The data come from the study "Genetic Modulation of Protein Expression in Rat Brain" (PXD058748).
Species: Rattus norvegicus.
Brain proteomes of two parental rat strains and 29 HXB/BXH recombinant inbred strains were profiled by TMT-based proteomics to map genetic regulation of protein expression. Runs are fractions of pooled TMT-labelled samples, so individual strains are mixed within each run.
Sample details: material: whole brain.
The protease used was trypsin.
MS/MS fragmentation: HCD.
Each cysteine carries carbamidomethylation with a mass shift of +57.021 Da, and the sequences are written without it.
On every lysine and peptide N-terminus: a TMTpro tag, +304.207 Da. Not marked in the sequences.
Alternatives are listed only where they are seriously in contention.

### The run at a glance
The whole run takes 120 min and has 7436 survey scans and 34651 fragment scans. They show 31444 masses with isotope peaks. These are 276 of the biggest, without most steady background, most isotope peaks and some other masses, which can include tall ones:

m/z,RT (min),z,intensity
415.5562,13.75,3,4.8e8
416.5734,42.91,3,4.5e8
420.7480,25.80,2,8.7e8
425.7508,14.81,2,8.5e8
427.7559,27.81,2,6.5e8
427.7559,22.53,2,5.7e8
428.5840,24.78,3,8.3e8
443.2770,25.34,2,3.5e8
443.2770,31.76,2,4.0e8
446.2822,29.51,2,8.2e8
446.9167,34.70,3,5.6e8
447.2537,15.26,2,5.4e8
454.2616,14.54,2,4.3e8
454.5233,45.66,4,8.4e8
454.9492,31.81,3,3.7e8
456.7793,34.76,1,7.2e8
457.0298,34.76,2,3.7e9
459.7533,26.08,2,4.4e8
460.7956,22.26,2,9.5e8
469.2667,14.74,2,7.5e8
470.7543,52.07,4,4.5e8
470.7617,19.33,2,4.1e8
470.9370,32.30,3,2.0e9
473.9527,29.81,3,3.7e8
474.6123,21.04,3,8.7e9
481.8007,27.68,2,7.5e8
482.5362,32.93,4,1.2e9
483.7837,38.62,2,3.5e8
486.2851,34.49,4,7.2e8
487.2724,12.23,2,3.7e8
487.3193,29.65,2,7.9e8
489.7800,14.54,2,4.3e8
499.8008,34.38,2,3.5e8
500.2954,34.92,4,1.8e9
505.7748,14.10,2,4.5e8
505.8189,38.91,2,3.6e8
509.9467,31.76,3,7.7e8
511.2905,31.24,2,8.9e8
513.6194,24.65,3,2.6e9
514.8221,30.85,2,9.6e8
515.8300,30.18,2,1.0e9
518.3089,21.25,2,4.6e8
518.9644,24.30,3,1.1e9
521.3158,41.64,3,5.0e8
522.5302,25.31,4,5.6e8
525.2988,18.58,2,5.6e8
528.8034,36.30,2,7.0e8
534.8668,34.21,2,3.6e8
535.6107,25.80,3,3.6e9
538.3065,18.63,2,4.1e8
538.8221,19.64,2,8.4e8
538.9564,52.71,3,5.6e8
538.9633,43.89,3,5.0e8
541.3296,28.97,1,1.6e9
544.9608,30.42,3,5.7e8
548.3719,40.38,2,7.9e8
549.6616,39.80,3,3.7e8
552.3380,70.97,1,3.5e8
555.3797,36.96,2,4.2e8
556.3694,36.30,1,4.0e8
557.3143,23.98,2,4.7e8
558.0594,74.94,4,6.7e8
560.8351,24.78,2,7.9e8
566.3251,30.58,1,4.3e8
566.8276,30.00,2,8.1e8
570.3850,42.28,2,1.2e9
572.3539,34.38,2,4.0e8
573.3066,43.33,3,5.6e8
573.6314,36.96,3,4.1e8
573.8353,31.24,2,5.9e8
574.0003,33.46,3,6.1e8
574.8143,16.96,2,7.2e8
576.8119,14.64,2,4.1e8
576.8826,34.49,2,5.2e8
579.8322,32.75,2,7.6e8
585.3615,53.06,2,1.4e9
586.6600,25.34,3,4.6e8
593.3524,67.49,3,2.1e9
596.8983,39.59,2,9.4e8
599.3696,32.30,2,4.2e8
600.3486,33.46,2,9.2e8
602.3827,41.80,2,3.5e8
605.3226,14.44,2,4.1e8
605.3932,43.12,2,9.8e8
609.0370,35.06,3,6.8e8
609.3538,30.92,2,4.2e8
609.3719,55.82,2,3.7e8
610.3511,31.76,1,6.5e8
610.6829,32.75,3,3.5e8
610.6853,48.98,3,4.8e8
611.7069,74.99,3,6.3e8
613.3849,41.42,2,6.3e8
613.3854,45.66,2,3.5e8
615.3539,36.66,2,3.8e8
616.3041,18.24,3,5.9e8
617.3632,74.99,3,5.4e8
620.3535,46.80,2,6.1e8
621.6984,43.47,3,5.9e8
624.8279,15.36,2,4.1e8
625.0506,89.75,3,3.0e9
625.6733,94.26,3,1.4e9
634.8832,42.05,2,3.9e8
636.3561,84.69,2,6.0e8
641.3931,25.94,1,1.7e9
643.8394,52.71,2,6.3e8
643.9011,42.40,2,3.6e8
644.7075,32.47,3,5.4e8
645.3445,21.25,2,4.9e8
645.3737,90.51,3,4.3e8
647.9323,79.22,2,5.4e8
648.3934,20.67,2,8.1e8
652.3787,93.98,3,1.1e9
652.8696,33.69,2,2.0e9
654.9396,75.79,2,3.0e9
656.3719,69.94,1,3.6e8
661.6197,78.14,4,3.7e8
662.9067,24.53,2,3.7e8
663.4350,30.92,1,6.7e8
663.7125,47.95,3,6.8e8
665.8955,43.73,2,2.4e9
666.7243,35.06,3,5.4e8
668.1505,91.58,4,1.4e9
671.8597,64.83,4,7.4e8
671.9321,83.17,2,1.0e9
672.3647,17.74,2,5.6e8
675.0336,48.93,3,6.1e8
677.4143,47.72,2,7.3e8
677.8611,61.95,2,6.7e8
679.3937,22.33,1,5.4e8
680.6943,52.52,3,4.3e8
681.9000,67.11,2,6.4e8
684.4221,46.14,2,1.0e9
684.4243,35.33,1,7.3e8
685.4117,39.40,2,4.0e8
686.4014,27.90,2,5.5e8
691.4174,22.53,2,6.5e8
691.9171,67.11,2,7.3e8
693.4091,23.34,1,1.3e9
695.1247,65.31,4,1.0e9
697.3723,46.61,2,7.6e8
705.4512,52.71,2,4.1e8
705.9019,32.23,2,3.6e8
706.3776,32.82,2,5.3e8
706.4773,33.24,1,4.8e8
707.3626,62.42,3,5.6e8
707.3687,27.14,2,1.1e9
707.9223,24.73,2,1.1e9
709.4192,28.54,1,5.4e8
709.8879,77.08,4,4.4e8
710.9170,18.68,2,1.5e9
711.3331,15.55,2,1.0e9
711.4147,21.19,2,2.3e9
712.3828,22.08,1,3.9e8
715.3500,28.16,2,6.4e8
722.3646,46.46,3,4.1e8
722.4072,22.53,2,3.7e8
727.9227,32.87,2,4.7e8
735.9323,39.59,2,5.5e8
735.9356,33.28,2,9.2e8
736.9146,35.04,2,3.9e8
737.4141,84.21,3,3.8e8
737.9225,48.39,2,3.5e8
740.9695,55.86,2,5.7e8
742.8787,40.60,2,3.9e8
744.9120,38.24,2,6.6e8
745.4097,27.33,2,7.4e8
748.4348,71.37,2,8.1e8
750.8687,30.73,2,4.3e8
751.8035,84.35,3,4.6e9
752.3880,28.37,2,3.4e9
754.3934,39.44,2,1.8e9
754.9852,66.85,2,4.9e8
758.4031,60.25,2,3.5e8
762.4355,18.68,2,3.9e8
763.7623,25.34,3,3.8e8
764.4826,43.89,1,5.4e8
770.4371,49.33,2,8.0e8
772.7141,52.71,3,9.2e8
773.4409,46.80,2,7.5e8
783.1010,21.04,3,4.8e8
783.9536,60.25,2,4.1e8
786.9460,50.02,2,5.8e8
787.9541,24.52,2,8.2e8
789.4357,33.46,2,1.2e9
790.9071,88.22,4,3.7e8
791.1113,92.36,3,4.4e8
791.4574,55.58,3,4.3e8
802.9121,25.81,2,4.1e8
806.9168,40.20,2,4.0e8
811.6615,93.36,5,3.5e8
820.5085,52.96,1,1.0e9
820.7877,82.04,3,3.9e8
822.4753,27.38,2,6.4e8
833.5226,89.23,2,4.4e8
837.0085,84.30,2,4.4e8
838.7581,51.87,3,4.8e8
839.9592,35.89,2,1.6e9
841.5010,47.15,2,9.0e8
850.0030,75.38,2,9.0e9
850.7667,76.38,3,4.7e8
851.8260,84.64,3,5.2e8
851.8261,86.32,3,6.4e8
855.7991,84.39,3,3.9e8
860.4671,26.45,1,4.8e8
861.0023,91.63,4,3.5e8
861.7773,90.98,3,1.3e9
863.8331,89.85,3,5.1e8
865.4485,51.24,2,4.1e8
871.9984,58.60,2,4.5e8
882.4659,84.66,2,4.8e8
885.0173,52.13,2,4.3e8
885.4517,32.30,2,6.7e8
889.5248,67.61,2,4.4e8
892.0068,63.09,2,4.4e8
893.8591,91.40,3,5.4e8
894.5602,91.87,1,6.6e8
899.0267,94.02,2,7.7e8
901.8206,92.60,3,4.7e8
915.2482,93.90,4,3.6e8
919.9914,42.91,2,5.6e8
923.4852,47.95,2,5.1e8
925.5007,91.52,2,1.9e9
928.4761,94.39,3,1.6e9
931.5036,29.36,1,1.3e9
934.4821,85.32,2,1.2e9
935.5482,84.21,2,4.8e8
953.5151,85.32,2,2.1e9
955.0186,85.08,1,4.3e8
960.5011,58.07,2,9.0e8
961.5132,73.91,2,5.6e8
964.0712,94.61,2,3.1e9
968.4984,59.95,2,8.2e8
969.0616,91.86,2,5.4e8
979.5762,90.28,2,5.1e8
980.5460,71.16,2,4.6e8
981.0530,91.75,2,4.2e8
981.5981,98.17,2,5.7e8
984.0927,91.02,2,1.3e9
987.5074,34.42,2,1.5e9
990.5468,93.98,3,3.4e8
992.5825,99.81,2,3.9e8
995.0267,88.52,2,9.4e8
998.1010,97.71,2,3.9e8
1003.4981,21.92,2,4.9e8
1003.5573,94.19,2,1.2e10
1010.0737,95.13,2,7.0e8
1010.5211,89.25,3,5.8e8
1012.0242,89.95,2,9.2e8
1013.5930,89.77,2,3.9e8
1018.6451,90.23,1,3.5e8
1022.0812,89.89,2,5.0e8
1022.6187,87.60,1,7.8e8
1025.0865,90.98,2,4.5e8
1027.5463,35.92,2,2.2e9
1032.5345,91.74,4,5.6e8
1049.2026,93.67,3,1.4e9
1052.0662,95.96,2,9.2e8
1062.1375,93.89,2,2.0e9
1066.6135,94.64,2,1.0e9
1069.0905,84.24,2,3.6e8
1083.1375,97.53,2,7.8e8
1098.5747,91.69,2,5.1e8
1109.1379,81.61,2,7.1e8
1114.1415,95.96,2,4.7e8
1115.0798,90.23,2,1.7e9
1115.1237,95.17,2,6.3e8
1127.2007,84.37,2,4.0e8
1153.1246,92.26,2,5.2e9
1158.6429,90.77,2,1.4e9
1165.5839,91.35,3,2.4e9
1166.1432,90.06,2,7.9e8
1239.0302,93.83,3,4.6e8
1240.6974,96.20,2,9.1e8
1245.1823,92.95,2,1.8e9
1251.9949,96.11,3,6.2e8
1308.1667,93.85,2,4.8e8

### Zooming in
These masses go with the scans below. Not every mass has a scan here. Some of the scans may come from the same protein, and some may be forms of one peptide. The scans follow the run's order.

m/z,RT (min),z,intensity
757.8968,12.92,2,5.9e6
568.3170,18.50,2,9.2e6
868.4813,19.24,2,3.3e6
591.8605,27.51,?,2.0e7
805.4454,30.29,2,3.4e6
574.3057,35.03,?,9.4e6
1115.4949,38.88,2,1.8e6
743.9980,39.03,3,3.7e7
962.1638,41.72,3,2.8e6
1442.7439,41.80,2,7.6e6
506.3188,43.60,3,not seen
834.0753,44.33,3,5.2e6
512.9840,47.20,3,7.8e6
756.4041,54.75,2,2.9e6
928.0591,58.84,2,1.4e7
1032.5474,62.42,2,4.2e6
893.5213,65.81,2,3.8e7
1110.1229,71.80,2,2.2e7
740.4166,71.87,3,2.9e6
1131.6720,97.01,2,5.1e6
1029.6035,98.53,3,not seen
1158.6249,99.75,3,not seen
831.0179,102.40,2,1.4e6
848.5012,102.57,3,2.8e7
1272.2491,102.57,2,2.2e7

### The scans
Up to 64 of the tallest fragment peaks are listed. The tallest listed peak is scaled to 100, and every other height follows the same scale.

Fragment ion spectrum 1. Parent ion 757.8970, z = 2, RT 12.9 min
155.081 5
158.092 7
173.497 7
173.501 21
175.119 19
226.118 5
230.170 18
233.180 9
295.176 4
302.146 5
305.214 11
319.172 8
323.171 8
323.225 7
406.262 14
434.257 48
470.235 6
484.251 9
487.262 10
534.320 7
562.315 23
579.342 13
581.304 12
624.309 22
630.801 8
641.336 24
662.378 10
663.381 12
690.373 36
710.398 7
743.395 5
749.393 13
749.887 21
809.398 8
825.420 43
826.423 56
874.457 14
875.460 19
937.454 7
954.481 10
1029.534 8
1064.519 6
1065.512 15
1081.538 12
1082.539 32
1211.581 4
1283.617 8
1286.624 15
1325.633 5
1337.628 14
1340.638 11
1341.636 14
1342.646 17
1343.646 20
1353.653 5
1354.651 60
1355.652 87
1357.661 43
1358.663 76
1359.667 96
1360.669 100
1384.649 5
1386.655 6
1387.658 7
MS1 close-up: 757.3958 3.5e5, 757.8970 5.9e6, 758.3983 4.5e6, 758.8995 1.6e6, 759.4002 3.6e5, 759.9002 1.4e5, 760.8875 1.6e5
Peaks accounted for:
- b1, 434.257
- y9, 825.420
- b3, 690.373
- y7, 641.336
- b2, 562.315
- y7-NH3, 624.309
- y1, 175.119
- b5, 874.457
- a1, 406.262
- y11, 1081.538
- tag ion, 305.214
- a3, 662.378
- b6-NH3, 954.481
- y5, 487.262
- internal PGPA, 323.171
- y3, 319.172
- a2, 534.320
- y1-NH3, 158.092
- y11-NH3, 1064.519
- y5-NH3, 470.235
- y3-NH3, 302.146
- internal GPA, 226.118
First choice: EQQPSPGPAGSR
Probability correct: 0.99

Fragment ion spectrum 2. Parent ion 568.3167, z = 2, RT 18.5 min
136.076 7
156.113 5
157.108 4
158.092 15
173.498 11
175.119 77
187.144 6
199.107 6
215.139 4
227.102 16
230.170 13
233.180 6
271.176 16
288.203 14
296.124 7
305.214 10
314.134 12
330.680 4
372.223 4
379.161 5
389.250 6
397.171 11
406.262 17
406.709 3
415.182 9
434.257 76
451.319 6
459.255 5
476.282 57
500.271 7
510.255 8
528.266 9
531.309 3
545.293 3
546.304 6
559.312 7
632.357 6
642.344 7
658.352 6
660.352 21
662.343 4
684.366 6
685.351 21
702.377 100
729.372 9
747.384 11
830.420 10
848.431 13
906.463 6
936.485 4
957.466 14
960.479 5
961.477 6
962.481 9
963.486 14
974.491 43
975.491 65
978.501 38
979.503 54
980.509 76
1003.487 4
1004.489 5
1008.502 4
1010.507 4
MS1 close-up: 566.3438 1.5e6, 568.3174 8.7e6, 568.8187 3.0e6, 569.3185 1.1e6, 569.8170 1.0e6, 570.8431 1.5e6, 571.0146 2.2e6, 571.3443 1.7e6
Peaks accounted for:
- y6, 702.377
- y1, 175.119
- b1, 434.257
- y4, 476.282
- b3, 660.352
- y6-NH3, 685.351
- a1, 406.262
- internal PE, 227.102
- y2-NH3, 271.176
- y1-NH3, 158.092
- y2, 288.203
- b5, 848.431
- internal PES, 314.134
- b4, 747.384
- tag ion, 305.214
- b5-H2O, 830.420
- internal PESTL, 528.266
- b4-H2O, 729.372
- internal PEST, 415.182
- b3-H2O, 642.344
- precursor-H2O²⁺, 559.312
- internal PES-H2O, 296.124
- a3, 632.357
- internal TL-CO, 187.144
- y3, 389.250
- internal PE-CO, 199.107
- y6-H2O, 684.366
- y4-NH3, 459.255
- y3-NH3, 372.223
- internal TL, 215.139
- y1-H2O, 157.108
- b2, 531.309
First choice: EPESTLR
Probability correct: 0.99

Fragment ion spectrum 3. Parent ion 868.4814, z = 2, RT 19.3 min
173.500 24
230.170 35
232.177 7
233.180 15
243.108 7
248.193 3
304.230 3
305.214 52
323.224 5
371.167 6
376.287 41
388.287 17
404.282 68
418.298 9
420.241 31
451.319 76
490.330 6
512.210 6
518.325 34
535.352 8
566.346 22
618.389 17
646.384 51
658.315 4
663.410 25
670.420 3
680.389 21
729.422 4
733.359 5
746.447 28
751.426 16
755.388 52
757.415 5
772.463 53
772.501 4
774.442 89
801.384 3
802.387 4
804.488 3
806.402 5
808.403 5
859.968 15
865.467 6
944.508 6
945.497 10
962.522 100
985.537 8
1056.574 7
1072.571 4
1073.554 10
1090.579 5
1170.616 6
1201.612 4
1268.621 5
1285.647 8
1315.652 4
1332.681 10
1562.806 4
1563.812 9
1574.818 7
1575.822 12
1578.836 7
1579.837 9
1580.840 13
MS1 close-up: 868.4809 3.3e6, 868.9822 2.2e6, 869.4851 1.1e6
Peaks accounted for:
- y6, 962.522
- b4, 774.442
- y1, 451.319
- b1, 404.282
- tag ion, 305.214
- b3, 646.384
- a1, 376.287
- b2, 518.325
- a4, 746.447
- y2, 566.346
- y3, 680.389
- a3, 618.389
- y4, 751.426
- precursor-NH3²⁺, 859.968
- y7-NH3, 1073.554
- y6-NH3, 945.497
- y9, 1332.681
- b6, 985.537
- b9, 1285.647
- internal NQ, 243.108
- b7, 1056.574
- a2, 490.330
- b8, 1170.616
- y5, 865.467
- internal PNAND, 512.210
- y6-H2O, 944.508
- internal NQQ, 371.167
- b9-NH3, 1268.621
- b4-NH3, 757.415
- y7, 1090.579
- y8-NH3, 1201.612
- y9-NH3, 1315.652
- y7-H2O, 1072.571
First choice: VNQQPNANDK
Probability correct: 0.99

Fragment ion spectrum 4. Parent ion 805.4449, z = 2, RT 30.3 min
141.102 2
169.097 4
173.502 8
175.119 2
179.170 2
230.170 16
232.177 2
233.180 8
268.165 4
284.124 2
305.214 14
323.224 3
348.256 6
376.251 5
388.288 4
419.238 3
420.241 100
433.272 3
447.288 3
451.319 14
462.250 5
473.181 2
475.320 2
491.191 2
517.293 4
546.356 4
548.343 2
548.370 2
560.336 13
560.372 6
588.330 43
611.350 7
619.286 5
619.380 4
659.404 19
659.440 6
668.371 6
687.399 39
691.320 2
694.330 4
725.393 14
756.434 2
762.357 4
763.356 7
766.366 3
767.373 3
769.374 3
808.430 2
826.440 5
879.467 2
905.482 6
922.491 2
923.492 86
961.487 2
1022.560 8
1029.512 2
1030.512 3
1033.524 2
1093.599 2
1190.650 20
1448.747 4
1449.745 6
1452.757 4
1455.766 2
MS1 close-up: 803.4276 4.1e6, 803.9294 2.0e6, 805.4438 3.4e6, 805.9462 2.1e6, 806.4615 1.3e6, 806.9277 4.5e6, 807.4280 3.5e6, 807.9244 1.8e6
Peaks accounted for:
- b1, 420.241
- y6, 923.492
- b3, 588.330
- b4, 687.399
- y9, 1190.650
- a4, 659.404
- tag ion, 305.214
- y1, 451.319
- y4, 725.393
- a3, 560.336
- y7, 1022.560
- y2, 611.350
- y3, 668.371
- y6-H2O, 905.482
- y5, 826.440
- y6²⁺, 462.250
- internal PA, 169.097
- b2, 517.293
- internal PAV, 268.165
- internal PA-CO, 141.102
- internal PTGGC, 473.181
- y5-H2O, 808.430
- y8, 1093.599
First choice: DPAVPTGGCK
Probability correct: 0.99

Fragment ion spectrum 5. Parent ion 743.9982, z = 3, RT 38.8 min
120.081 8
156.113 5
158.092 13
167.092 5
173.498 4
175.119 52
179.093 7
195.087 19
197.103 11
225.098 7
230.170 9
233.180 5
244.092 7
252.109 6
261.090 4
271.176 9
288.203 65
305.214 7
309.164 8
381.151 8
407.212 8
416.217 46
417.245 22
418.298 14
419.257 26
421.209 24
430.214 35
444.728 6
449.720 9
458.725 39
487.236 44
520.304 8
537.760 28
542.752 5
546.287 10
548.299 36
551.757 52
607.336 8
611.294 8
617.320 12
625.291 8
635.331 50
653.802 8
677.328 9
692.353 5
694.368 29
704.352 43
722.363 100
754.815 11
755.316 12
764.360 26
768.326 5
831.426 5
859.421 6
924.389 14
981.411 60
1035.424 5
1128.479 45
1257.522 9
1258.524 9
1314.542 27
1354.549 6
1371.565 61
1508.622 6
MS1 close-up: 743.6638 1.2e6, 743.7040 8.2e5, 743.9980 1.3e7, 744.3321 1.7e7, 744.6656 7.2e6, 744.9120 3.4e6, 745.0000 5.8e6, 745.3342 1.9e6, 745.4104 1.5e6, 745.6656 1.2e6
Peaks accounted for:
- b4, 722.363
- y2, 288.203
- y12, 1371.565
- y8, 981.411
- b8²⁺, 551.757
- y1, 175.119
- b3, 635.331
- y9, 1128.479
- b7²⁺, 487.236
- b4-H2O, 704.352
- b6²⁺, 458.725
- b2, 548.299
- b5²⁺, 430.214
- a4, 694.368
- y11, 1314.542
- b1, 419.257
- y6, 764.360
- b5-H2O²⁺, 421.209
- y3, 417.245
- internal HG, 195.087
- y7, 924.389
- y1-NH3, 158.092
- y13²⁺ iso1, 755.316
- b3-H2O, 617.320
- internal SH-CO, 197.103
- y13²⁺, 754.815
- y4, 546.287
- b6-H2O²⁺, 449.720
- y2-NH3, 271.176
- y5, 677.328
- y10 iso1, 1258.524
- y10, 1257.522
- b10²⁺, 653.802
- immonium F, 120.081
- internal HGGE, 381.151
- b9²⁺, 625.291
- a2, 520.304
- a3, 607.336
- internal SH, 225.098
- tag ion, 305.214
- internal GGE, 244.092
- b5, 859.421
- y13, 1508.622
- y12-NH3, 1354.549
- internal HGG, 252.109
- internal HG-CO, 167.092
- b8-H2O²⁺, 542.752
- b12-H2O²⁺, 768.326
- a5, 831.426
- internal ME, 261.090
First choice: NESSHGGEFGCSMEELR
Probability correct: 0.99

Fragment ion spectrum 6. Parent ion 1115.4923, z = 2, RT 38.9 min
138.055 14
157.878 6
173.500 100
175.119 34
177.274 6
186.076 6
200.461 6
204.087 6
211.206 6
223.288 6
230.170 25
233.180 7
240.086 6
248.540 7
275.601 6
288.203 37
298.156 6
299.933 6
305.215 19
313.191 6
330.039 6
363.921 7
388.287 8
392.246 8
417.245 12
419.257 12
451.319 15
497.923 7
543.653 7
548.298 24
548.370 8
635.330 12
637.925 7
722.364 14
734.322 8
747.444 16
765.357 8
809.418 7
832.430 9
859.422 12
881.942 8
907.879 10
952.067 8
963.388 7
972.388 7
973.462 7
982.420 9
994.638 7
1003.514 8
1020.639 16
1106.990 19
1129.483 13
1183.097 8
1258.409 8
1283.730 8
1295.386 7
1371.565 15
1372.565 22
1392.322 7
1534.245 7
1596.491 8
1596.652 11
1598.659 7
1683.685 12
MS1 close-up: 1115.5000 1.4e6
The same neutral mass as scan 5, in a different charge state and at about the same time. Shared peaks include that scan's b2, b3, b4, b5, y1, y2, y3 and y12.
Peaks accounted for:
- y2, 288.203
- y1, 175.119
- b2, 548.298
- y12 iso1, 1372.565
- precursor-NH3²⁺, 1106.990
- tag ion, 305.215
- y12, 1371.565
- b4, 722.364
- b1, 419.257
- b3, 635.330
- b5, 859.422
- y3, 417.245
- b7, 973.462
First choice: NESSHGGEFGCSMEELR
Probability correct: 0.99

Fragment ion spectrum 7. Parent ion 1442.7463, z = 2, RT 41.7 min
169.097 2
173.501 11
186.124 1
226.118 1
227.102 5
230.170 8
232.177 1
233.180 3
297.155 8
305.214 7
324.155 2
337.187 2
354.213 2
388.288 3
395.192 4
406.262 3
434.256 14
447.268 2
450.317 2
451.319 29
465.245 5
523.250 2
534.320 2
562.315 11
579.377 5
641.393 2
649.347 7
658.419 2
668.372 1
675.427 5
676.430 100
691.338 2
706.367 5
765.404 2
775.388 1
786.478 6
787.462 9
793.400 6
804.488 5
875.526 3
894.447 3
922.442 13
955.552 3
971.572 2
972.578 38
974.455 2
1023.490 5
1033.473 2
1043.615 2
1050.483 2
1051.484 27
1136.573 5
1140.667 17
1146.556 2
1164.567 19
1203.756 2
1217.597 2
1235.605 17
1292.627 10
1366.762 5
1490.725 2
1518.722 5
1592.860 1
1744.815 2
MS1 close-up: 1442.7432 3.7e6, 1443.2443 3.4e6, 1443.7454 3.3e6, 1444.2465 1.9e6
Peaks accounted for:
- y3, 676.430
- y6, 972.578
- y1, 451.319
- b7, 1051.484
- b8, 1164.567
- b9, 1235.605
- y8, 1140.667
- b1, 434.256
- b6, 922.442
- b2, 562.315
- b10, 1292.627
- y4-NH3, 787.462
- internal PAQ, 297.155
- b3, 649.347
- tag ion, 305.214
- y4-H2O, 786.478
- b5, 793.400
- a7, 1023.490
- y10, 1366.762
- y4, 804.488
- a8, 1136.573
- b4, 706.367
- y2, 579.377
- internal PE, 227.102
- b12, 1518.722
- internal PAPAQ, 465.245
- internal PEPA, 395.192
- y6-NH3, 955.552
- y5, 875.526
- a6, 894.447
- a1, 406.262
- internal PAPA, 337.187
- a5, 765.404
- b7-H2O, 1033.473
- y7, 1043.615
- y3-H2O, 658.419
- b14, 1744.815
- b9-H2O, 1217.597
- a2, 534.320
- internal PA, 169.097
- b8-H2O, 1146.556
- internal PEP, 324.155
- a12, 1490.725
- y12, 1592.860
- b5-H2O, 775.388
- internal QP, 226.118
First choice: EQSGSEELAGPEPEPAPAQPQK
Probability correct: 0.99

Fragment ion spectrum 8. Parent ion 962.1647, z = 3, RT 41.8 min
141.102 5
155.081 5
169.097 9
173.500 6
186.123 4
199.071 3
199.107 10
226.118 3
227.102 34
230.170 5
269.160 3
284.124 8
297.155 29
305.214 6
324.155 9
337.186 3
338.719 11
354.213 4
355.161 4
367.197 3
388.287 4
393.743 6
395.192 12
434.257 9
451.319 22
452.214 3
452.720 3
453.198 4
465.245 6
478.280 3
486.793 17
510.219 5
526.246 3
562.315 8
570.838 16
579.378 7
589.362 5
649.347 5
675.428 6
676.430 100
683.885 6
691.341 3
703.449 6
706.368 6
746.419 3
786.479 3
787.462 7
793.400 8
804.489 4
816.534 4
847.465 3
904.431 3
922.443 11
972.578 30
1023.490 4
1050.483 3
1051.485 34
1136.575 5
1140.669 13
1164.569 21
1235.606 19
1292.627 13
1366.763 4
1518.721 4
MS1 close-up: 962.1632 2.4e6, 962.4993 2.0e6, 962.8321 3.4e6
Same neutral mass as scan 7, in a different charge state and at about the same time. The peaks in common include that scan's b12, y1, y2, y3, y4, y6, y8 and y10.
Peaks accounted for:
- y3, 676.430
- b7, 1051.485
- internal PE, 227.102
- y6, 972.578
- internal PAQ, 297.155
- y1, 451.319
- b8, 1164.569
- b9, 1235.606
- y6²⁺, 486.793
- y8²⁺, 570.838
- b10, 1292.627
- y8, 1140.669
- internal PEPA, 395.192
- y3²⁺, 338.719
- b6, 922.443
- internal PE-CO, 199.107
- b1, 434.257
- internal PEP, 324.155
- internal PA, 169.097
- b2, 562.315
- internal GPE, 284.124
- b5, 793.400
- y2, 579.378
- y4-NH3, 787.462
- y10²⁺, 683.885
- b4, 706.368
- tag ion, 305.214
- internal PAPAQ, 465.245
- internal PA-CO, 141.102
- b3, 649.347
- internal GP, 155.081
- a8, 1136.575
- a7, 1023.490
- b12, 1518.721
- internal AGPE, 355.161
- y10, 1366.763
- y4, 804.489
- internal PEPE, 453.198
- y4-H2O, 786.479
- b6-H2O, 904.431
- internal QP, 226.118
- y6-NH3²⁺, 478.280
- internal PAPA, 337.186
First choice: EQSGSEELAGPEPEPAPAQPQK
Probability correct: 0.99

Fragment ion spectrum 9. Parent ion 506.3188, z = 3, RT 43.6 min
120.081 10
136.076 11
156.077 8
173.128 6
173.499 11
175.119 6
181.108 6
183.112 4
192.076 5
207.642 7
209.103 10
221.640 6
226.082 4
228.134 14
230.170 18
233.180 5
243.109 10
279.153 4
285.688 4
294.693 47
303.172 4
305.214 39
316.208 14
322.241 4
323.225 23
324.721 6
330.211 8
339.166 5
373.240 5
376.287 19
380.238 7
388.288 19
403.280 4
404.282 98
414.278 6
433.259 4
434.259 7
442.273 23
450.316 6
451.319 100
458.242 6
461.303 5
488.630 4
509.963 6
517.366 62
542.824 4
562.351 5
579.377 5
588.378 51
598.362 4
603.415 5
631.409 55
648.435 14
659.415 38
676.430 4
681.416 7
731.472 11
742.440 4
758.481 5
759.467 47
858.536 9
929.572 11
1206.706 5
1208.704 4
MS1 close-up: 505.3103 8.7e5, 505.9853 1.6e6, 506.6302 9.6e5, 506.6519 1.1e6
Peaks accounted for:
- y1, 451.319
- b1, 404.282
- b2, 517.366
- b3, 631.409
- y2, 588.378
- y2²⁺, 294.693
- b4, 759.467
- tag ion, 305.214
- y3, 659.415
- a1, 376.287
- internal LN, 228.134
- a4, 731.472
- b6, 929.572
- internal AH, 209.103
- internal NQ, 243.109
- b5, 858.536
- y3²⁺, 330.211
- internal AH-CO, 181.108
- a3, 603.415
- y4, 758.481
- b4-NH3, 742.440
First choice: VLNQVAHK
Probability correct: 0.99

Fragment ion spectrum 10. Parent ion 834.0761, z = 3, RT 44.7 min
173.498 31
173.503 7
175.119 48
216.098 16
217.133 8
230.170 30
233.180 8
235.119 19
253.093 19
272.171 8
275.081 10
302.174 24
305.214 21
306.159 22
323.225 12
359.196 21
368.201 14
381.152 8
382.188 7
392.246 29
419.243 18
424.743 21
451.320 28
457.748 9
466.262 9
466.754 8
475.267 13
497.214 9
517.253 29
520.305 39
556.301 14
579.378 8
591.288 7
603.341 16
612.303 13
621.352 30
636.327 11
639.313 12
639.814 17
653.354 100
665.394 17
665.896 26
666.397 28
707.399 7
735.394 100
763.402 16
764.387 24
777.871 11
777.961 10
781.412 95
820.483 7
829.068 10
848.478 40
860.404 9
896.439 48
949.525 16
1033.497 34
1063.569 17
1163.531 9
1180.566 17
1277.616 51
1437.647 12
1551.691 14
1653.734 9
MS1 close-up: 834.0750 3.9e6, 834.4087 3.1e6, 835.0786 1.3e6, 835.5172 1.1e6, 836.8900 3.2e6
Peaks accounted for:
- y5, 653.354
- b4, 735.394
- y6, 781.412
- y10, 1277.616
- y7, 896.439
- y1, 175.119
- b5, 848.478
- b2, 520.305
- y8, 1033.497
- b3, 621.352
- b1, 392.246
- y8²⁺, 517.253
- y6-NH3, 764.387
- y2, 306.159
- tag ion, 305.214
- internal HD, 253.093
- internal PH, 235.119
- y3, 419.243
- y9, 1180.566
- b7, 1063.569
- y10²⁺ iso1, 639.814
- internal TN, 216.098
- b6, 949.525
- b3-H2O, 603.341
- y12, 1551.691
- y4, 556.301
- y11, 1437.647
- y10²⁺, 639.313
- y5-NH3, 636.327
- internal NC, 275.081
- internal PFHD, 497.214
- b12²⁺, 860.404
- y9-NH3, 1163.531
- internal HDQ, 381.152
- internal PFH, 382.188
- a4, 707.399
- a5, 820.483
First choice: SQTNLTNCPFHDQPHLMR
Probability correct: 0.99

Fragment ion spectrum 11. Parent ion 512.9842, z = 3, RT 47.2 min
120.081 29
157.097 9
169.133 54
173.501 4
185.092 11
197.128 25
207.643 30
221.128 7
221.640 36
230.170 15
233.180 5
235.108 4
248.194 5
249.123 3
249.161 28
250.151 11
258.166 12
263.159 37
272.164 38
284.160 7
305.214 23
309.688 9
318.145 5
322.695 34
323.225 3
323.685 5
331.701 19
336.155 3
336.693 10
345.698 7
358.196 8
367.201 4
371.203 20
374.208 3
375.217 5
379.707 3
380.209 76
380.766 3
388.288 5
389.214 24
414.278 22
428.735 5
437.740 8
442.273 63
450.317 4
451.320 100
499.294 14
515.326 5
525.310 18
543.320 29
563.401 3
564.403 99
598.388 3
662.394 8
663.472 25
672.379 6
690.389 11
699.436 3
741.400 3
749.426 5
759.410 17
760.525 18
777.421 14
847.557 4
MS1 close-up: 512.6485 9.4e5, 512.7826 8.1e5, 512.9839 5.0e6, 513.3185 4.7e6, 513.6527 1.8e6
Peaks accounted for:
- y1, 451.320
- y2, 564.403
- b4-H2O²⁺, 380.209
- b1, 442.273
- internal PV-CO, 169.133
- b2²⁺, 272.164
- b2-H2O²⁺, 263.159
- b1²⁺, 221.640
- b2, 543.320
- immonium F, 120.081
- internal PV, 197.128
- y3, 663.472
- b4²⁺, 389.214
- tag ion, 305.214
- a1, 414.278
- b2-H2O, 525.310
- y4, 760.525
- b4-H2O, 759.410
- b4, 777.421
- b3, 690.389
- internal SP, 185.092
- b3-H2O²⁺, 336.693
- internal SP-CO, 157.097
- b5²⁺, 437.740
- a3, 662.394
- internal SPV, 284.160
- internal TF-CO, 221.128
- b3²⁺, 345.698
- b3-H2O, 672.379
- a4, 749.426
- internal TFS-H2O, 318.145
- b5-H2O²⁺, 428.735
- a2, 515.326
- internal FS, 235.108
- y5, 847.557
- y4²⁺, 380.766
- internal TFS, 336.155
- internal TF, 249.123
First choice: HTFSPVIK
Probability correct: 0.99

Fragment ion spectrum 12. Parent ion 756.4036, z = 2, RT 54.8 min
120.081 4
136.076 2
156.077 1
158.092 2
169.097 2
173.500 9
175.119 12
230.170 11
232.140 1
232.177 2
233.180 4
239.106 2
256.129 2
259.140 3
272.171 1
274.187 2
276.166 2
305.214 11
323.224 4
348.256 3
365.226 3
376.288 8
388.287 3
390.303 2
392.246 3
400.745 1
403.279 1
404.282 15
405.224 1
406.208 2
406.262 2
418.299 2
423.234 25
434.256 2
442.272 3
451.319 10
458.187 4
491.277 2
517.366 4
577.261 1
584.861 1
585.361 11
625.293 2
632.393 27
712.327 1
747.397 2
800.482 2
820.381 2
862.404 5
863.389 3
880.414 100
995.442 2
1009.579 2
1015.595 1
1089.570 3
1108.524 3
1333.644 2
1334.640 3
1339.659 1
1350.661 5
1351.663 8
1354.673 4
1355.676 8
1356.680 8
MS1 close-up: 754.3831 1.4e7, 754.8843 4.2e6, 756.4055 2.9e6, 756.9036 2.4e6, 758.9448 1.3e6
Peaks accounted for:
- y8, 880.414
- b3, 632.393
- y3, 423.234
- b1, 404.282
- y1, 175.119
- tag ion, 305.214
- a1, 376.288
- y8-H2O, 862.404
- internal PASSD, 458.187
- b2, 517.366
- immonium F, 120.081
- y2-NH3, 259.140
- y8-NH3, 863.389
- b8, 1089.570
- y10, 1108.524
- y1-NH3, 158.092
- y3-NH3, 406.208
- internal PAS, 256.129
- y9, 995.442
- y2, 276.166
- precursor-H2O²⁺, 747.397
- b5, 800.482
- y5, 625.293
- internal PA, 169.097
- y6, 712.327
- y3-H2O, 405.224
First choice: VLDPASSDFTR
Probability correct: 0.99

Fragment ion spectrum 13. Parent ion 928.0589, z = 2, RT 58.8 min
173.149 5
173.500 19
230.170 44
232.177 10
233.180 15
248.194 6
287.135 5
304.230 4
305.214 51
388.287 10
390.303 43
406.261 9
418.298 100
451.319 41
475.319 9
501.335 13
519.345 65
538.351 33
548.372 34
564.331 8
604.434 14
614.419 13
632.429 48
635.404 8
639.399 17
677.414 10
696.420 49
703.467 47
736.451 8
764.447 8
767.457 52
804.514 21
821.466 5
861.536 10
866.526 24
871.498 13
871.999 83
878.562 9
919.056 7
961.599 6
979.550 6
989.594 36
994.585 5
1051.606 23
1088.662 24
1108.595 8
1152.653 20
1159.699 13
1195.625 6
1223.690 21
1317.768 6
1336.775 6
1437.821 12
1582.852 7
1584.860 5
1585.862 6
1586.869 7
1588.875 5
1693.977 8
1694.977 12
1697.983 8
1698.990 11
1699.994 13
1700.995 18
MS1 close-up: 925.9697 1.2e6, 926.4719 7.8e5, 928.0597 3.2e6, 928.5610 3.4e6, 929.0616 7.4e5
Peaks accounted for:
- b1, 418.298
- b2, 519.345
- y5, 767.457
- tag ion, 305.214
- y4, 696.420
- b3, 632.429
- b4, 703.467
- a1, 390.303
- y1, 451.319
- b7, 989.594
- y2, 538.351
- b8, 1088.662
- y6, 866.526
- y8, 1051.606
- b5, 804.514
- y10, 1223.690
- y9, 1152.653
- y3, 639.399
- a3, 604.434
- b9, 1159.699
- b3-H2O, 614.419
- b2-H2O, 501.335
- y12, 1437.821
- b6, 861.536
- precursor-H2O²⁺, 919.056
- y11, 1336.775
- b11, 1317.768
- a7, 961.599
- y7, 994.585
- internal TGQ, 287.135
First choice: ITIATGQVAGTSK
Probability correct: 0.99

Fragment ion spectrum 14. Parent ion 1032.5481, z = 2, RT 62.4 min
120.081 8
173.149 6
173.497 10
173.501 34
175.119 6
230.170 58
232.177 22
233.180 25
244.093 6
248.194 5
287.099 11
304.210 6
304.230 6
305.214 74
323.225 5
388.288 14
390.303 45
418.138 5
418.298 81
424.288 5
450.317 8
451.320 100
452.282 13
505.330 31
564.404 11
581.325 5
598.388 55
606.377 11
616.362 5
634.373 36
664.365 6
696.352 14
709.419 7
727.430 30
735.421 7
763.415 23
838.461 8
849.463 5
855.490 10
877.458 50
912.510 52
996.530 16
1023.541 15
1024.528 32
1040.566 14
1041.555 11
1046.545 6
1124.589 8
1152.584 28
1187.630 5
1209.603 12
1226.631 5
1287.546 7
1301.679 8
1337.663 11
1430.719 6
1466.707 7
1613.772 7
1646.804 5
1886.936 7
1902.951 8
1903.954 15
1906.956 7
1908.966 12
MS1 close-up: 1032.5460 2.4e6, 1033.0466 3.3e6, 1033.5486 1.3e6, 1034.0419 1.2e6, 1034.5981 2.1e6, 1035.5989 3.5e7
Peaks accounted for:
- y1, 451.320
- b1, 418.298
- tag ion, 305.214
- y2, 598.388
- y5, 912.510
- b5, 877.458
- a1, 390.303
- b3, 634.373
- b6, 1024.528
- b2, 505.330
- y3, 727.430
- b7, 1152.584
- b4, 763.415
- a6, 996.530
- precursor-H2O²⁺, 1023.541
- y6, 1040.566
- b8, 1209.603
- a3, 606.377
- b9, 1337.663
- y4, 855.490
- immonium F, 120.081
- a7, 1124.589
- y8, 1301.679
- y4-NH3, 838.461
- b10, 1466.707
- y3-H2O, 709.419
- b11, 1613.772
- a4, 735.421
- y9, 1430.719
- internal EN, 244.093
- b3-H2O, 616.362
- y7, 1187.630
- y11, 1646.804
- a5, 849.463
First choice: LSEENFQGQEFK
Probability correct: 0.99

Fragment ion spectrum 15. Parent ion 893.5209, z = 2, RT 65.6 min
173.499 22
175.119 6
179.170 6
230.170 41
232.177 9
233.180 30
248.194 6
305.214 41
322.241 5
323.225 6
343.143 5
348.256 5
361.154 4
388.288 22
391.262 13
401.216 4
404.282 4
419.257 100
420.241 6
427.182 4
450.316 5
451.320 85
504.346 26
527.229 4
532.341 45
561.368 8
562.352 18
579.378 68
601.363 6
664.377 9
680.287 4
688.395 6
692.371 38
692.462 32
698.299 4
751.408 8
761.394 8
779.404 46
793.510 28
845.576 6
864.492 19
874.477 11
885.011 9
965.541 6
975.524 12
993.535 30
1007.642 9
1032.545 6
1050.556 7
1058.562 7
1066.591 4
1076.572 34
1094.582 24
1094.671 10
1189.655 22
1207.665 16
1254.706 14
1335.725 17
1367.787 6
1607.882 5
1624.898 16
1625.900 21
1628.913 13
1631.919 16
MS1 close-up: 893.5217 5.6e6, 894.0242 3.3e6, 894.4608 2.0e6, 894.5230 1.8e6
Peaks accounted for:
- b1, 419.257
- y1, 451.320
- y2, 579.378
- b4, 779.404
- b2, 532.341
- tag ion, 305.214
- b3, 692.371
- b7-H2O, 1076.572
- y3, 692.462
- b6, 993.535
- y4, 793.510
- a2, 504.346
- b7, 1094.582
- b8-H2O, 1189.655
- y2-NH3, 562.352
- b9, 1335.725
- b8, 1207.665
- y8, 1254.706
- a1, 391.262
- b6-H2O, 975.524
- b5-H2O, 874.477
- y7, 1094.671
- precursor-NH3²⁺, 885.011
- a3, 664.377
- y6, 1007.642
- a4, 751.408
- b4-H2O, 761.394
- y2-H2O, 561.368
- a6, 965.541
- y9, 1367.787
- internal ICS-H2O, 343.143
- a7, 1066.591
- internal ICS, 361.154
First choice: NICSLTTIQK
Probability correct: 0.99

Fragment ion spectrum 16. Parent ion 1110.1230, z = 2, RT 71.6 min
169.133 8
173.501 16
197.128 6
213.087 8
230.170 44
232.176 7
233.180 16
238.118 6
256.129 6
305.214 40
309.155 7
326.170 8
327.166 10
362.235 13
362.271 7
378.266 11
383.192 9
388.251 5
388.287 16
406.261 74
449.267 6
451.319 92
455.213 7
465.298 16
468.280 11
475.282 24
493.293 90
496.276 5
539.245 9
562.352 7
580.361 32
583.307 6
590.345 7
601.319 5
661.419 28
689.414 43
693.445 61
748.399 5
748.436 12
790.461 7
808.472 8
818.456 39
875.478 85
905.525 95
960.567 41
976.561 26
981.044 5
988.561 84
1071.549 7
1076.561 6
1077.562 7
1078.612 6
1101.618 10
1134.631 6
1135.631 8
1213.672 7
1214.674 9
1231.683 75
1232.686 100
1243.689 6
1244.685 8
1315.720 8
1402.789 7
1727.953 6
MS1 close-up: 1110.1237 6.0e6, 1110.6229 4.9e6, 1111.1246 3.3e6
Peaks accounted for:
- y9 iso1, 1232.686
- y5, 905.525
- y1, 451.319
- b2, 493.293
- b6, 875.478
- b7, 988.561
- y9, 1231.683
- b1, 406.261
- y3, 693.445
- b4, 689.414
- a7, 960.567
- tag ion, 305.214
- b5, 818.456
- y2, 580.361
- a4, 661.419
- y6, 976.561
- b2-H2O, 475.282
- a2, 465.298
- a1, 378.266
- precursor-NH3²⁺, 1101.618
- internal PGTA, 327.166
- y9-H2O iso1, 1214.674
- internal PGTAPD, 539.245
- internal PVEG, 383.192
- internal PD, 213.087
- b10 iso1, 1244.685
- internal PVE, 326.170
- y4, 808.472
- internal PV-CO, 169.133
- y8 iso1, 1135.631
- y9-H2O, 1213.672
- internal PDLE, 455.213
- a3, 562.352
- b3, 590.345
- y4-H2O, 790.461
- internal PV, 197.128
- internal PGT-H2O, 238.118
- y8, 1134.631
- internal PGT, 256.129
- b10, 1243.689
- internal PVEGL, 496.276
First choice: TSPVEGLPGTAPDLEK
Probability correct: 0.99

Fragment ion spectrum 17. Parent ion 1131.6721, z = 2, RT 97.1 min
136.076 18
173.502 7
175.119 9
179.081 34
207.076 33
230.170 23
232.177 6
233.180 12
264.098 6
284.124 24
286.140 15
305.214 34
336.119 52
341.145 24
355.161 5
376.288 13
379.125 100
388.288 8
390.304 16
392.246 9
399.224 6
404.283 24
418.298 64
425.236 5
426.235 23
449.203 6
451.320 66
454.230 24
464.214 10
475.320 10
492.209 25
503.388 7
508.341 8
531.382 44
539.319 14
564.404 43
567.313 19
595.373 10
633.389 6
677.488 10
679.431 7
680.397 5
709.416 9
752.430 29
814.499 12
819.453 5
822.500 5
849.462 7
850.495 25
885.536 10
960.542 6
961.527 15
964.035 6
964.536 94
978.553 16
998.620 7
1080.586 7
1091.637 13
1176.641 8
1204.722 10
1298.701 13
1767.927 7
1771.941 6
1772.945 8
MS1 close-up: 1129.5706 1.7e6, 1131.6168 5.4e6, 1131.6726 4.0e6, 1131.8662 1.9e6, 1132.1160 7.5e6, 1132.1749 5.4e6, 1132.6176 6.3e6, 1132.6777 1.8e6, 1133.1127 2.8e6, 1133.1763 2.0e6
Peaks accounted for:
- y1, 451.320
- b1, 418.298
- b2, 531.382
- y2, 564.404
- tag ion, 305.214
- internal PAD, 284.124
- a1, 390.304
- b5, 814.499
- y3, 677.488
- b6, 885.536
- a2, 503.388
- b7, 998.620
- y9-H2O²⁺, 680.397
- internal PADA, 355.161
First choice: LLPADALANCELLLK
Probability correct: 0.99

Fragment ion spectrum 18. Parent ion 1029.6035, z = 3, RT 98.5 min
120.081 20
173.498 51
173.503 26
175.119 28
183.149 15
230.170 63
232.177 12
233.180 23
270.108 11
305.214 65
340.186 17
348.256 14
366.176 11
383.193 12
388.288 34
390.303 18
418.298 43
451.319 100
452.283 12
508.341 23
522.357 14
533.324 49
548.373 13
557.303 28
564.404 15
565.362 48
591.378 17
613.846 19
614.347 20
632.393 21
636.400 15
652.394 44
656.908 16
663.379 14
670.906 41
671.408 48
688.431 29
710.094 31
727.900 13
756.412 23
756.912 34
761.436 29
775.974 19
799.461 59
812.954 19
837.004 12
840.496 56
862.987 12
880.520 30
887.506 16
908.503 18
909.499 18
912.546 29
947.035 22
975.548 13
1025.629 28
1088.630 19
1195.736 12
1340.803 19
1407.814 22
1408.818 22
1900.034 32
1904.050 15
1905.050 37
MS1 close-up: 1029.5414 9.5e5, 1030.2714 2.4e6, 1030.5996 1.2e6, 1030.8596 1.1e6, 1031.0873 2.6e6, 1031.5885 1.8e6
Peaks accounted for:
- y1, 451.319
- tag ion, 305.214
- y5, 799.461
- b9²⁺, 840.496
- b2, 533.324
- b6²⁺ iso1, 671.408
- y3, 565.362
- y4, 652.394
- b1, 418.298
- b6²⁺, 670.906
- y6, 912.546
- b4, 761.436
- y7, 1025.629
- y2, 508.341
- y11 iso1, 1408.818
- y11, 1407.814
- b3, 632.393
- immonium F, 120.081
- b6, 1340.803
- b8²⁺, 775.974
- a1, 390.303
- b5 iso1, 909.499
- b5, 908.503
- internal PLE, 340.186
- y9, 1195.736
- internal PDGI, 383.193
- internal PDG, 270.108
First choice: LDVEFKPLEPDGILLFSGGK
Probability correct: 0.99

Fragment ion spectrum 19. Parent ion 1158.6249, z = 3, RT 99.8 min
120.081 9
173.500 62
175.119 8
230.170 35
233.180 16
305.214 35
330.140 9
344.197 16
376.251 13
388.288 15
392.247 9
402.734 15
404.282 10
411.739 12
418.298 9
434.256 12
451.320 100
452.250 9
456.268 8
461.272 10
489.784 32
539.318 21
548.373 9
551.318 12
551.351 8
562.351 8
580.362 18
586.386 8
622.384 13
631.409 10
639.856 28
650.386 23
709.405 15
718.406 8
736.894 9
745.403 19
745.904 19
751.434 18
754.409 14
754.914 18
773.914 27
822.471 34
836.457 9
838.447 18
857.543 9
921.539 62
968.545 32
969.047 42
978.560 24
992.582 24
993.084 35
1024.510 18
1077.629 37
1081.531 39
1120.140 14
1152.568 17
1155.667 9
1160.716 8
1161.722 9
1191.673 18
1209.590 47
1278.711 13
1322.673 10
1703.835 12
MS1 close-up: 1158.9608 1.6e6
Peaks accounted for:
- y1, 451.320
- b6, 921.539
- y9, 1209.590
- y7, 1081.531
- b8, 1077.629
- tag ion, 305.214
- b5, 822.471
- b7, 978.560
- b3, 650.386
- b4, 751.434
- y4, 838.447
- b9, 1191.673
- y2, 580.362
- y6, 1024.510
- y8, 1152.568
- y3, 709.405
- b10, 1278.711
- b2, 551.318
- y10, 1322.673
- b6-CH4SO, 857.543
- b1, 452.250
- internal NSQ, 330.140
- immonium F, 120.081
- y2-H2O, 562.351
- b3-CH4SO, 586.386
First choice: M(ox)VVTAVGVNSQTGIIFTLLGAGGEEEEK
Probability correct: 0.99

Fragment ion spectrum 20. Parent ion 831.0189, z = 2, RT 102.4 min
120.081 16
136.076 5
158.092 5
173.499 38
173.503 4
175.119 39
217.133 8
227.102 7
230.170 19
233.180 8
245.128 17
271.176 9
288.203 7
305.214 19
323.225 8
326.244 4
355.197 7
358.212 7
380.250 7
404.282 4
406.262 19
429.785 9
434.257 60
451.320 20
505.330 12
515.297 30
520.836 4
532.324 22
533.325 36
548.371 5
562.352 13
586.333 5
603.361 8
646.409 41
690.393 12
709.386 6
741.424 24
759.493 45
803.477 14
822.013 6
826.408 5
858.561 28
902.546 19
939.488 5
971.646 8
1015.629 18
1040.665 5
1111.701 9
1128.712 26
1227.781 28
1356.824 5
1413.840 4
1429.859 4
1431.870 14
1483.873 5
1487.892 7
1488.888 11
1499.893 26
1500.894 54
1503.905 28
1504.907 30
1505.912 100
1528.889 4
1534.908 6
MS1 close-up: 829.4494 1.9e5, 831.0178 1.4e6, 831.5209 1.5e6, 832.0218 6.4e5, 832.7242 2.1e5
Peaks accounted for:
- b1, 434.257
- b4, 759.493
- b3, 646.409
- y1, 175.119
- b2, 533.325
- y4-NH3, 515.297
- y11, 1227.781
- b5, 858.561
- y10, 1128.712
- y4, 532.324
- tag ion, 305.214
- a1, 406.262
- y8, 902.546
- y9, 1015.629
- internal PF, 245.128
- immonium F, 120.081
- y7, 803.477
- y6, 690.393
- a2, 505.330
- b8-H2O, 1111.701
- y2-NH3, 271.176
- y5, 603.361
- internal PF-CO, 217.133
- b6, 971.646
- internal PFL, 358.212
- y2, 288.203
- precursor-H2O²⁺, 822.013
- y1-NH3, 158.092
- y5-NH3, 586.333
- b7-H2O, 1040.665
- internal VLL, 326.244
First choice: EVLLVLSAPFLR
Probability correct: 0.99

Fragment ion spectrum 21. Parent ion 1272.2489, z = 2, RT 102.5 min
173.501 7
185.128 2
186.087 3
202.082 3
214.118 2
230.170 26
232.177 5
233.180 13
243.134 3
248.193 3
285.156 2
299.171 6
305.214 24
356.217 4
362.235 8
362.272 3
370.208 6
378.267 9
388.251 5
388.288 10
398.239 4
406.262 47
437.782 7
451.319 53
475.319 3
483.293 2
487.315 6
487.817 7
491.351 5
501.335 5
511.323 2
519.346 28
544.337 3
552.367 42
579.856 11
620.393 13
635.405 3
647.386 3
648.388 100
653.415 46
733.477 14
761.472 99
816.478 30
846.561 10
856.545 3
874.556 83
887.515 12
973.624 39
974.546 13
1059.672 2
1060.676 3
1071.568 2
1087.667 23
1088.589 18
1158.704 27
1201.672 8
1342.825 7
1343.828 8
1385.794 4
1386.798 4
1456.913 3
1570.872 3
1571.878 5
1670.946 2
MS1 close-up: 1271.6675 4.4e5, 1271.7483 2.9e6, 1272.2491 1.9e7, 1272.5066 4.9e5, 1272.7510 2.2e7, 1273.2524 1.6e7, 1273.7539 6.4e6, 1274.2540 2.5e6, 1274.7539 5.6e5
Peaks accounted for:
- b3, 648.388
- b4, 761.472
- b5, 874.556
- y1, 451.319
- b1, 406.262
- y3, 653.415
- y2, 552.367
- b6, 973.624
- y4, 816.478
- b2, 519.346
- b8, 1158.704
- tag ion, 305.214
- b7, 1087.667
- y7, 1088.589
- a4, 733.477
- a3, 620.393
- y6, 974.546
- y5, 887.515
- a5, 846.561
- a1, 378.267
- y8, 1201.672
- b10 iso1, 1343.828
- b10, 1342.825
- internal NAIA, 370.208
- internal NAI, 299.171
- b2-H2O, 501.335
- a2, 491.351
- y12 iso1, 1571.878
- y10 iso1, 1386.798
- y10, 1385.794
- internal LVNA, 398.239
- internal LEL, 356.217
- b5-H2O, 856.545
- y3-H2O, 635.405
- internal LE, 243.134
- y12, 1570.872
- internal NA, 186.087
- internal NS, 202.082
- a7 iso1, 1060.676
- internal VNA, 285.156
- a7, 1059.672
- y7-NH3, 1071.568
- internal VN, 214.118
- internal AI, 185.128
First choice: TLELLVNAIAINSAYTTK
Probability correct: 0.99

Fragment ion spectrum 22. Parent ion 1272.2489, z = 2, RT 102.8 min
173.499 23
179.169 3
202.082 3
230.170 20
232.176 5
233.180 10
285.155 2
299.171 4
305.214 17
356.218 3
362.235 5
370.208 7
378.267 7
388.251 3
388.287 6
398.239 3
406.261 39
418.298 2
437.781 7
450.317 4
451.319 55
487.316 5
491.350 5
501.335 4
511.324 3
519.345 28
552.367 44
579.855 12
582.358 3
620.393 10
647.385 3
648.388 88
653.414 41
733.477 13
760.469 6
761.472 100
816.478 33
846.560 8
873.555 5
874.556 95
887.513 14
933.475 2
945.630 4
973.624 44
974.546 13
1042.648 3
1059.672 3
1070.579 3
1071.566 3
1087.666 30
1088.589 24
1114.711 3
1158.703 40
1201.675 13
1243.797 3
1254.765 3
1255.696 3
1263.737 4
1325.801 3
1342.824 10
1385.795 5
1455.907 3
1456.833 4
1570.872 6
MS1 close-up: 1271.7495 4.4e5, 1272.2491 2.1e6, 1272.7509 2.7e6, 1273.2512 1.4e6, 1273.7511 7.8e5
The same precursor as scan 21 and at about the same time. The peaks in common include scan 21's y3, y4, y5, y6, y7, y8, y10 and y12.
Peaks accounted for:
- b4, 761.472
- b5, 874.556
- b3, 648.388
- y1, 451.319
- y2, 552.367
- b6, 973.624
- y3, 653.414
- b8, 1158.703
- b1, 406.261
- y4, 816.478
- b7, 1087.666
- b2, 519.345
- y7, 1088.589
- tag ion, 305.214
- y5, 887.513
- y6, 974.546
- y8, 1201.675
- a4, 733.477
- b10, 1342.824
- a3, 620.393
- a5, 846.560
- a1, 378.267
- internal NAIA, 370.208
- y12, 1570.872
- a2, 491.350
- y10, 1385.795
- precursor-NH3²⁺, 1263.737
- internal NAI, 299.171
- b2-H2O, 501.335
- y11, 1456.833
- a6, 945.630
- internal LVNA, 398.239
- b9-NH3, 1254.765
- y7-H2O, 1070.579
- a7, 1059.672
- b11, 1455.907
- internal LEL, 356.218
- b10-NH3, 1325.801
- y7-NH3, 1071.566
- internal NS, 202.082
- internal VNA, 285.155
First choice: TLELLVNAIAINSAYTTK
Probability correct: 0.99

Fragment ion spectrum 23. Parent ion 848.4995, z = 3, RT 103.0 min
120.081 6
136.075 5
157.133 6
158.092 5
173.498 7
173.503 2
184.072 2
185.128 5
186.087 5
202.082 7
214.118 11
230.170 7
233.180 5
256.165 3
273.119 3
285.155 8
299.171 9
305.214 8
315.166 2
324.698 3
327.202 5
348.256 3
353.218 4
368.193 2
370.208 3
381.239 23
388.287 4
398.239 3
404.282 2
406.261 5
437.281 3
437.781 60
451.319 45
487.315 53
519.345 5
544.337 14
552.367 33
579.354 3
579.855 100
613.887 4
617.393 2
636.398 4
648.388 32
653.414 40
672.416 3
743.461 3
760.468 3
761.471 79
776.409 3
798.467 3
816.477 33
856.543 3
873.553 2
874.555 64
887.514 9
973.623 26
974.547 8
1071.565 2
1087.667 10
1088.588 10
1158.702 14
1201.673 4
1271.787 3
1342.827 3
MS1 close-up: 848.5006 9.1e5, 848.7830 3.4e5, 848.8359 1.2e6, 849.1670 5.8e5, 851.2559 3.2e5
The same neutral mass as scan 21, in a different charge state. Shared peaks include that scan's y1, y2, y3, y4, y5, y6, y7 and y8.
Peaks accounted for:
- b4, 761.471
- b5, 874.555
- y1, 451.319
- y3, 653.414
- y2, 552.367
- y4, 816.477
- b3, 648.388
- b6, 973.623
- b8, 1158.702
- internal VN, 214.118
- y7, 1088.588
- b7, 1087.667
- internal NAI, 299.171
- y5, 887.514
- tag ion, 305.214
- y6, 974.547
- internal VNA, 285.155
- internal NS, 202.082
- internal AI-CO, 157.133
- b2, 519.345
- immonium Y, 136.075
- internal AI, 185.128
- internal NA-CO, 158.092
- b1, 406.261
- internal LVN, 327.202
- internal NA, 186.087
- y8, 1201.673
- internal NSA, 273.119
- y4-H2O, 798.467
- internal AIA, 256.165
- b9, 1271.787
- b10, 1342.827
- b4-H2O, 743.461
- internal NAIA, 370.208
- internal LVNA, 398.239
- b5-H2O, 856.543
- internal NS-H2O, 184.072
- y7-NH3, 1071.565
- internal INS, 315.166
First choice: TLELLVNAIAINSAYTTK
Probability correct: 0.99

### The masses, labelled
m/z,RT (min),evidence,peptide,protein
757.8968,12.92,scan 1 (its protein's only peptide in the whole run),EQQPSPGPAGSR,"Similar to FLJ00414 protein (Predicted), isoform CRA_b (A6IUN1) (rests on one peptide)"
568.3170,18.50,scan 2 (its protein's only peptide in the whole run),EPESTLR,Rbm25 (rests on one peptide)
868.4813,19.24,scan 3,VNQQPNANDK,Usp14
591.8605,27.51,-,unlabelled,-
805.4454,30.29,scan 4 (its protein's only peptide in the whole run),DPAVPTGGCK,Aldh16a1 (rests on one peptide)
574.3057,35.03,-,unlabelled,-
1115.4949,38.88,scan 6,NESSHGGEFGCSMEELR,Atp2b2
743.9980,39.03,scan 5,NESSHGGEFGCSMEELR,Atp2b2
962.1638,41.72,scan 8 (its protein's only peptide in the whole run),EQSGSEELAGPEPEPAPAQPQK,Zfp512 (rests on one peptide)
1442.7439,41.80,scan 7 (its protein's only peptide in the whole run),EQSGSEELAGPEPEPAPAQPQK,Zfp512 (rests on one peptide)
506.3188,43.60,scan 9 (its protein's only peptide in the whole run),VLNQVAHK,Mrpl16 (rests on one peptide)
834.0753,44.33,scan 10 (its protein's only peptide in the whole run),SQTNLTNCPFHDQPHLMR,Cst3 (rests on one peptide)
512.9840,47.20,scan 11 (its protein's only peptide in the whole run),HTFSPVIK,Arhgef12 (rests on one peptide)
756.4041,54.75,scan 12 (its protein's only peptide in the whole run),VLDPASSDFTR,Rrp12 (rests on one peptide)
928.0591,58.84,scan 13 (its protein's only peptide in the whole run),ITIATGQVAGTSK,Eml1 (rests on one peptide)
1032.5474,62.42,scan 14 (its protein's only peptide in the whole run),LSEENFQGQEFK,Mtr (rests on one peptide)
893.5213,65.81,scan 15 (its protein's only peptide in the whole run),NICSLTTIQK,Wipi2 (rests on one peptide)
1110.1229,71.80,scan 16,TSPVEGLPGTAPDLEK,Atp2b2
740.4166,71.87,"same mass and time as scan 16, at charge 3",TSPVEGLPGTAPDLEK,Atp2b2
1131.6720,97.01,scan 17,LLPADALANCELLLK,Tbc1d4
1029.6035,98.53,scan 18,LDVEFKPLEPDGILLFSGGK,Hspg2
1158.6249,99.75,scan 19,M(ox)VVTAVGVNSQTGIIFTLLGAGGEEEEK,Atp2b2 (or a close relative)
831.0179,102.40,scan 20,EVLLVLSAPFLR,Tbc1d4
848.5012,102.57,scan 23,TLELLVNAIAINSAYTTK,Atp2b2
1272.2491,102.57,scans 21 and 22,TLELLVNAIAINSAYTTK,Atp2b2

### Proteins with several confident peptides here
- Scans 5, 6, 16, 19, 21, 22 and 23: 4 peptides of Plasma membrane calcium-transporting ATPase 2 (Atp2b2, P11506). These scans cover residues 16-32, 62-77, 271-298 and 534-551 of its 1243 residues. 1 of the peptides could also come from a close relative.
- Scans 17 and 20: 2 peptides of TBC1 domain family member 4 (Tbc1d4, D3ZGN0). These scans cover residues 81-92 and 1278-1292 of its 1308 residues.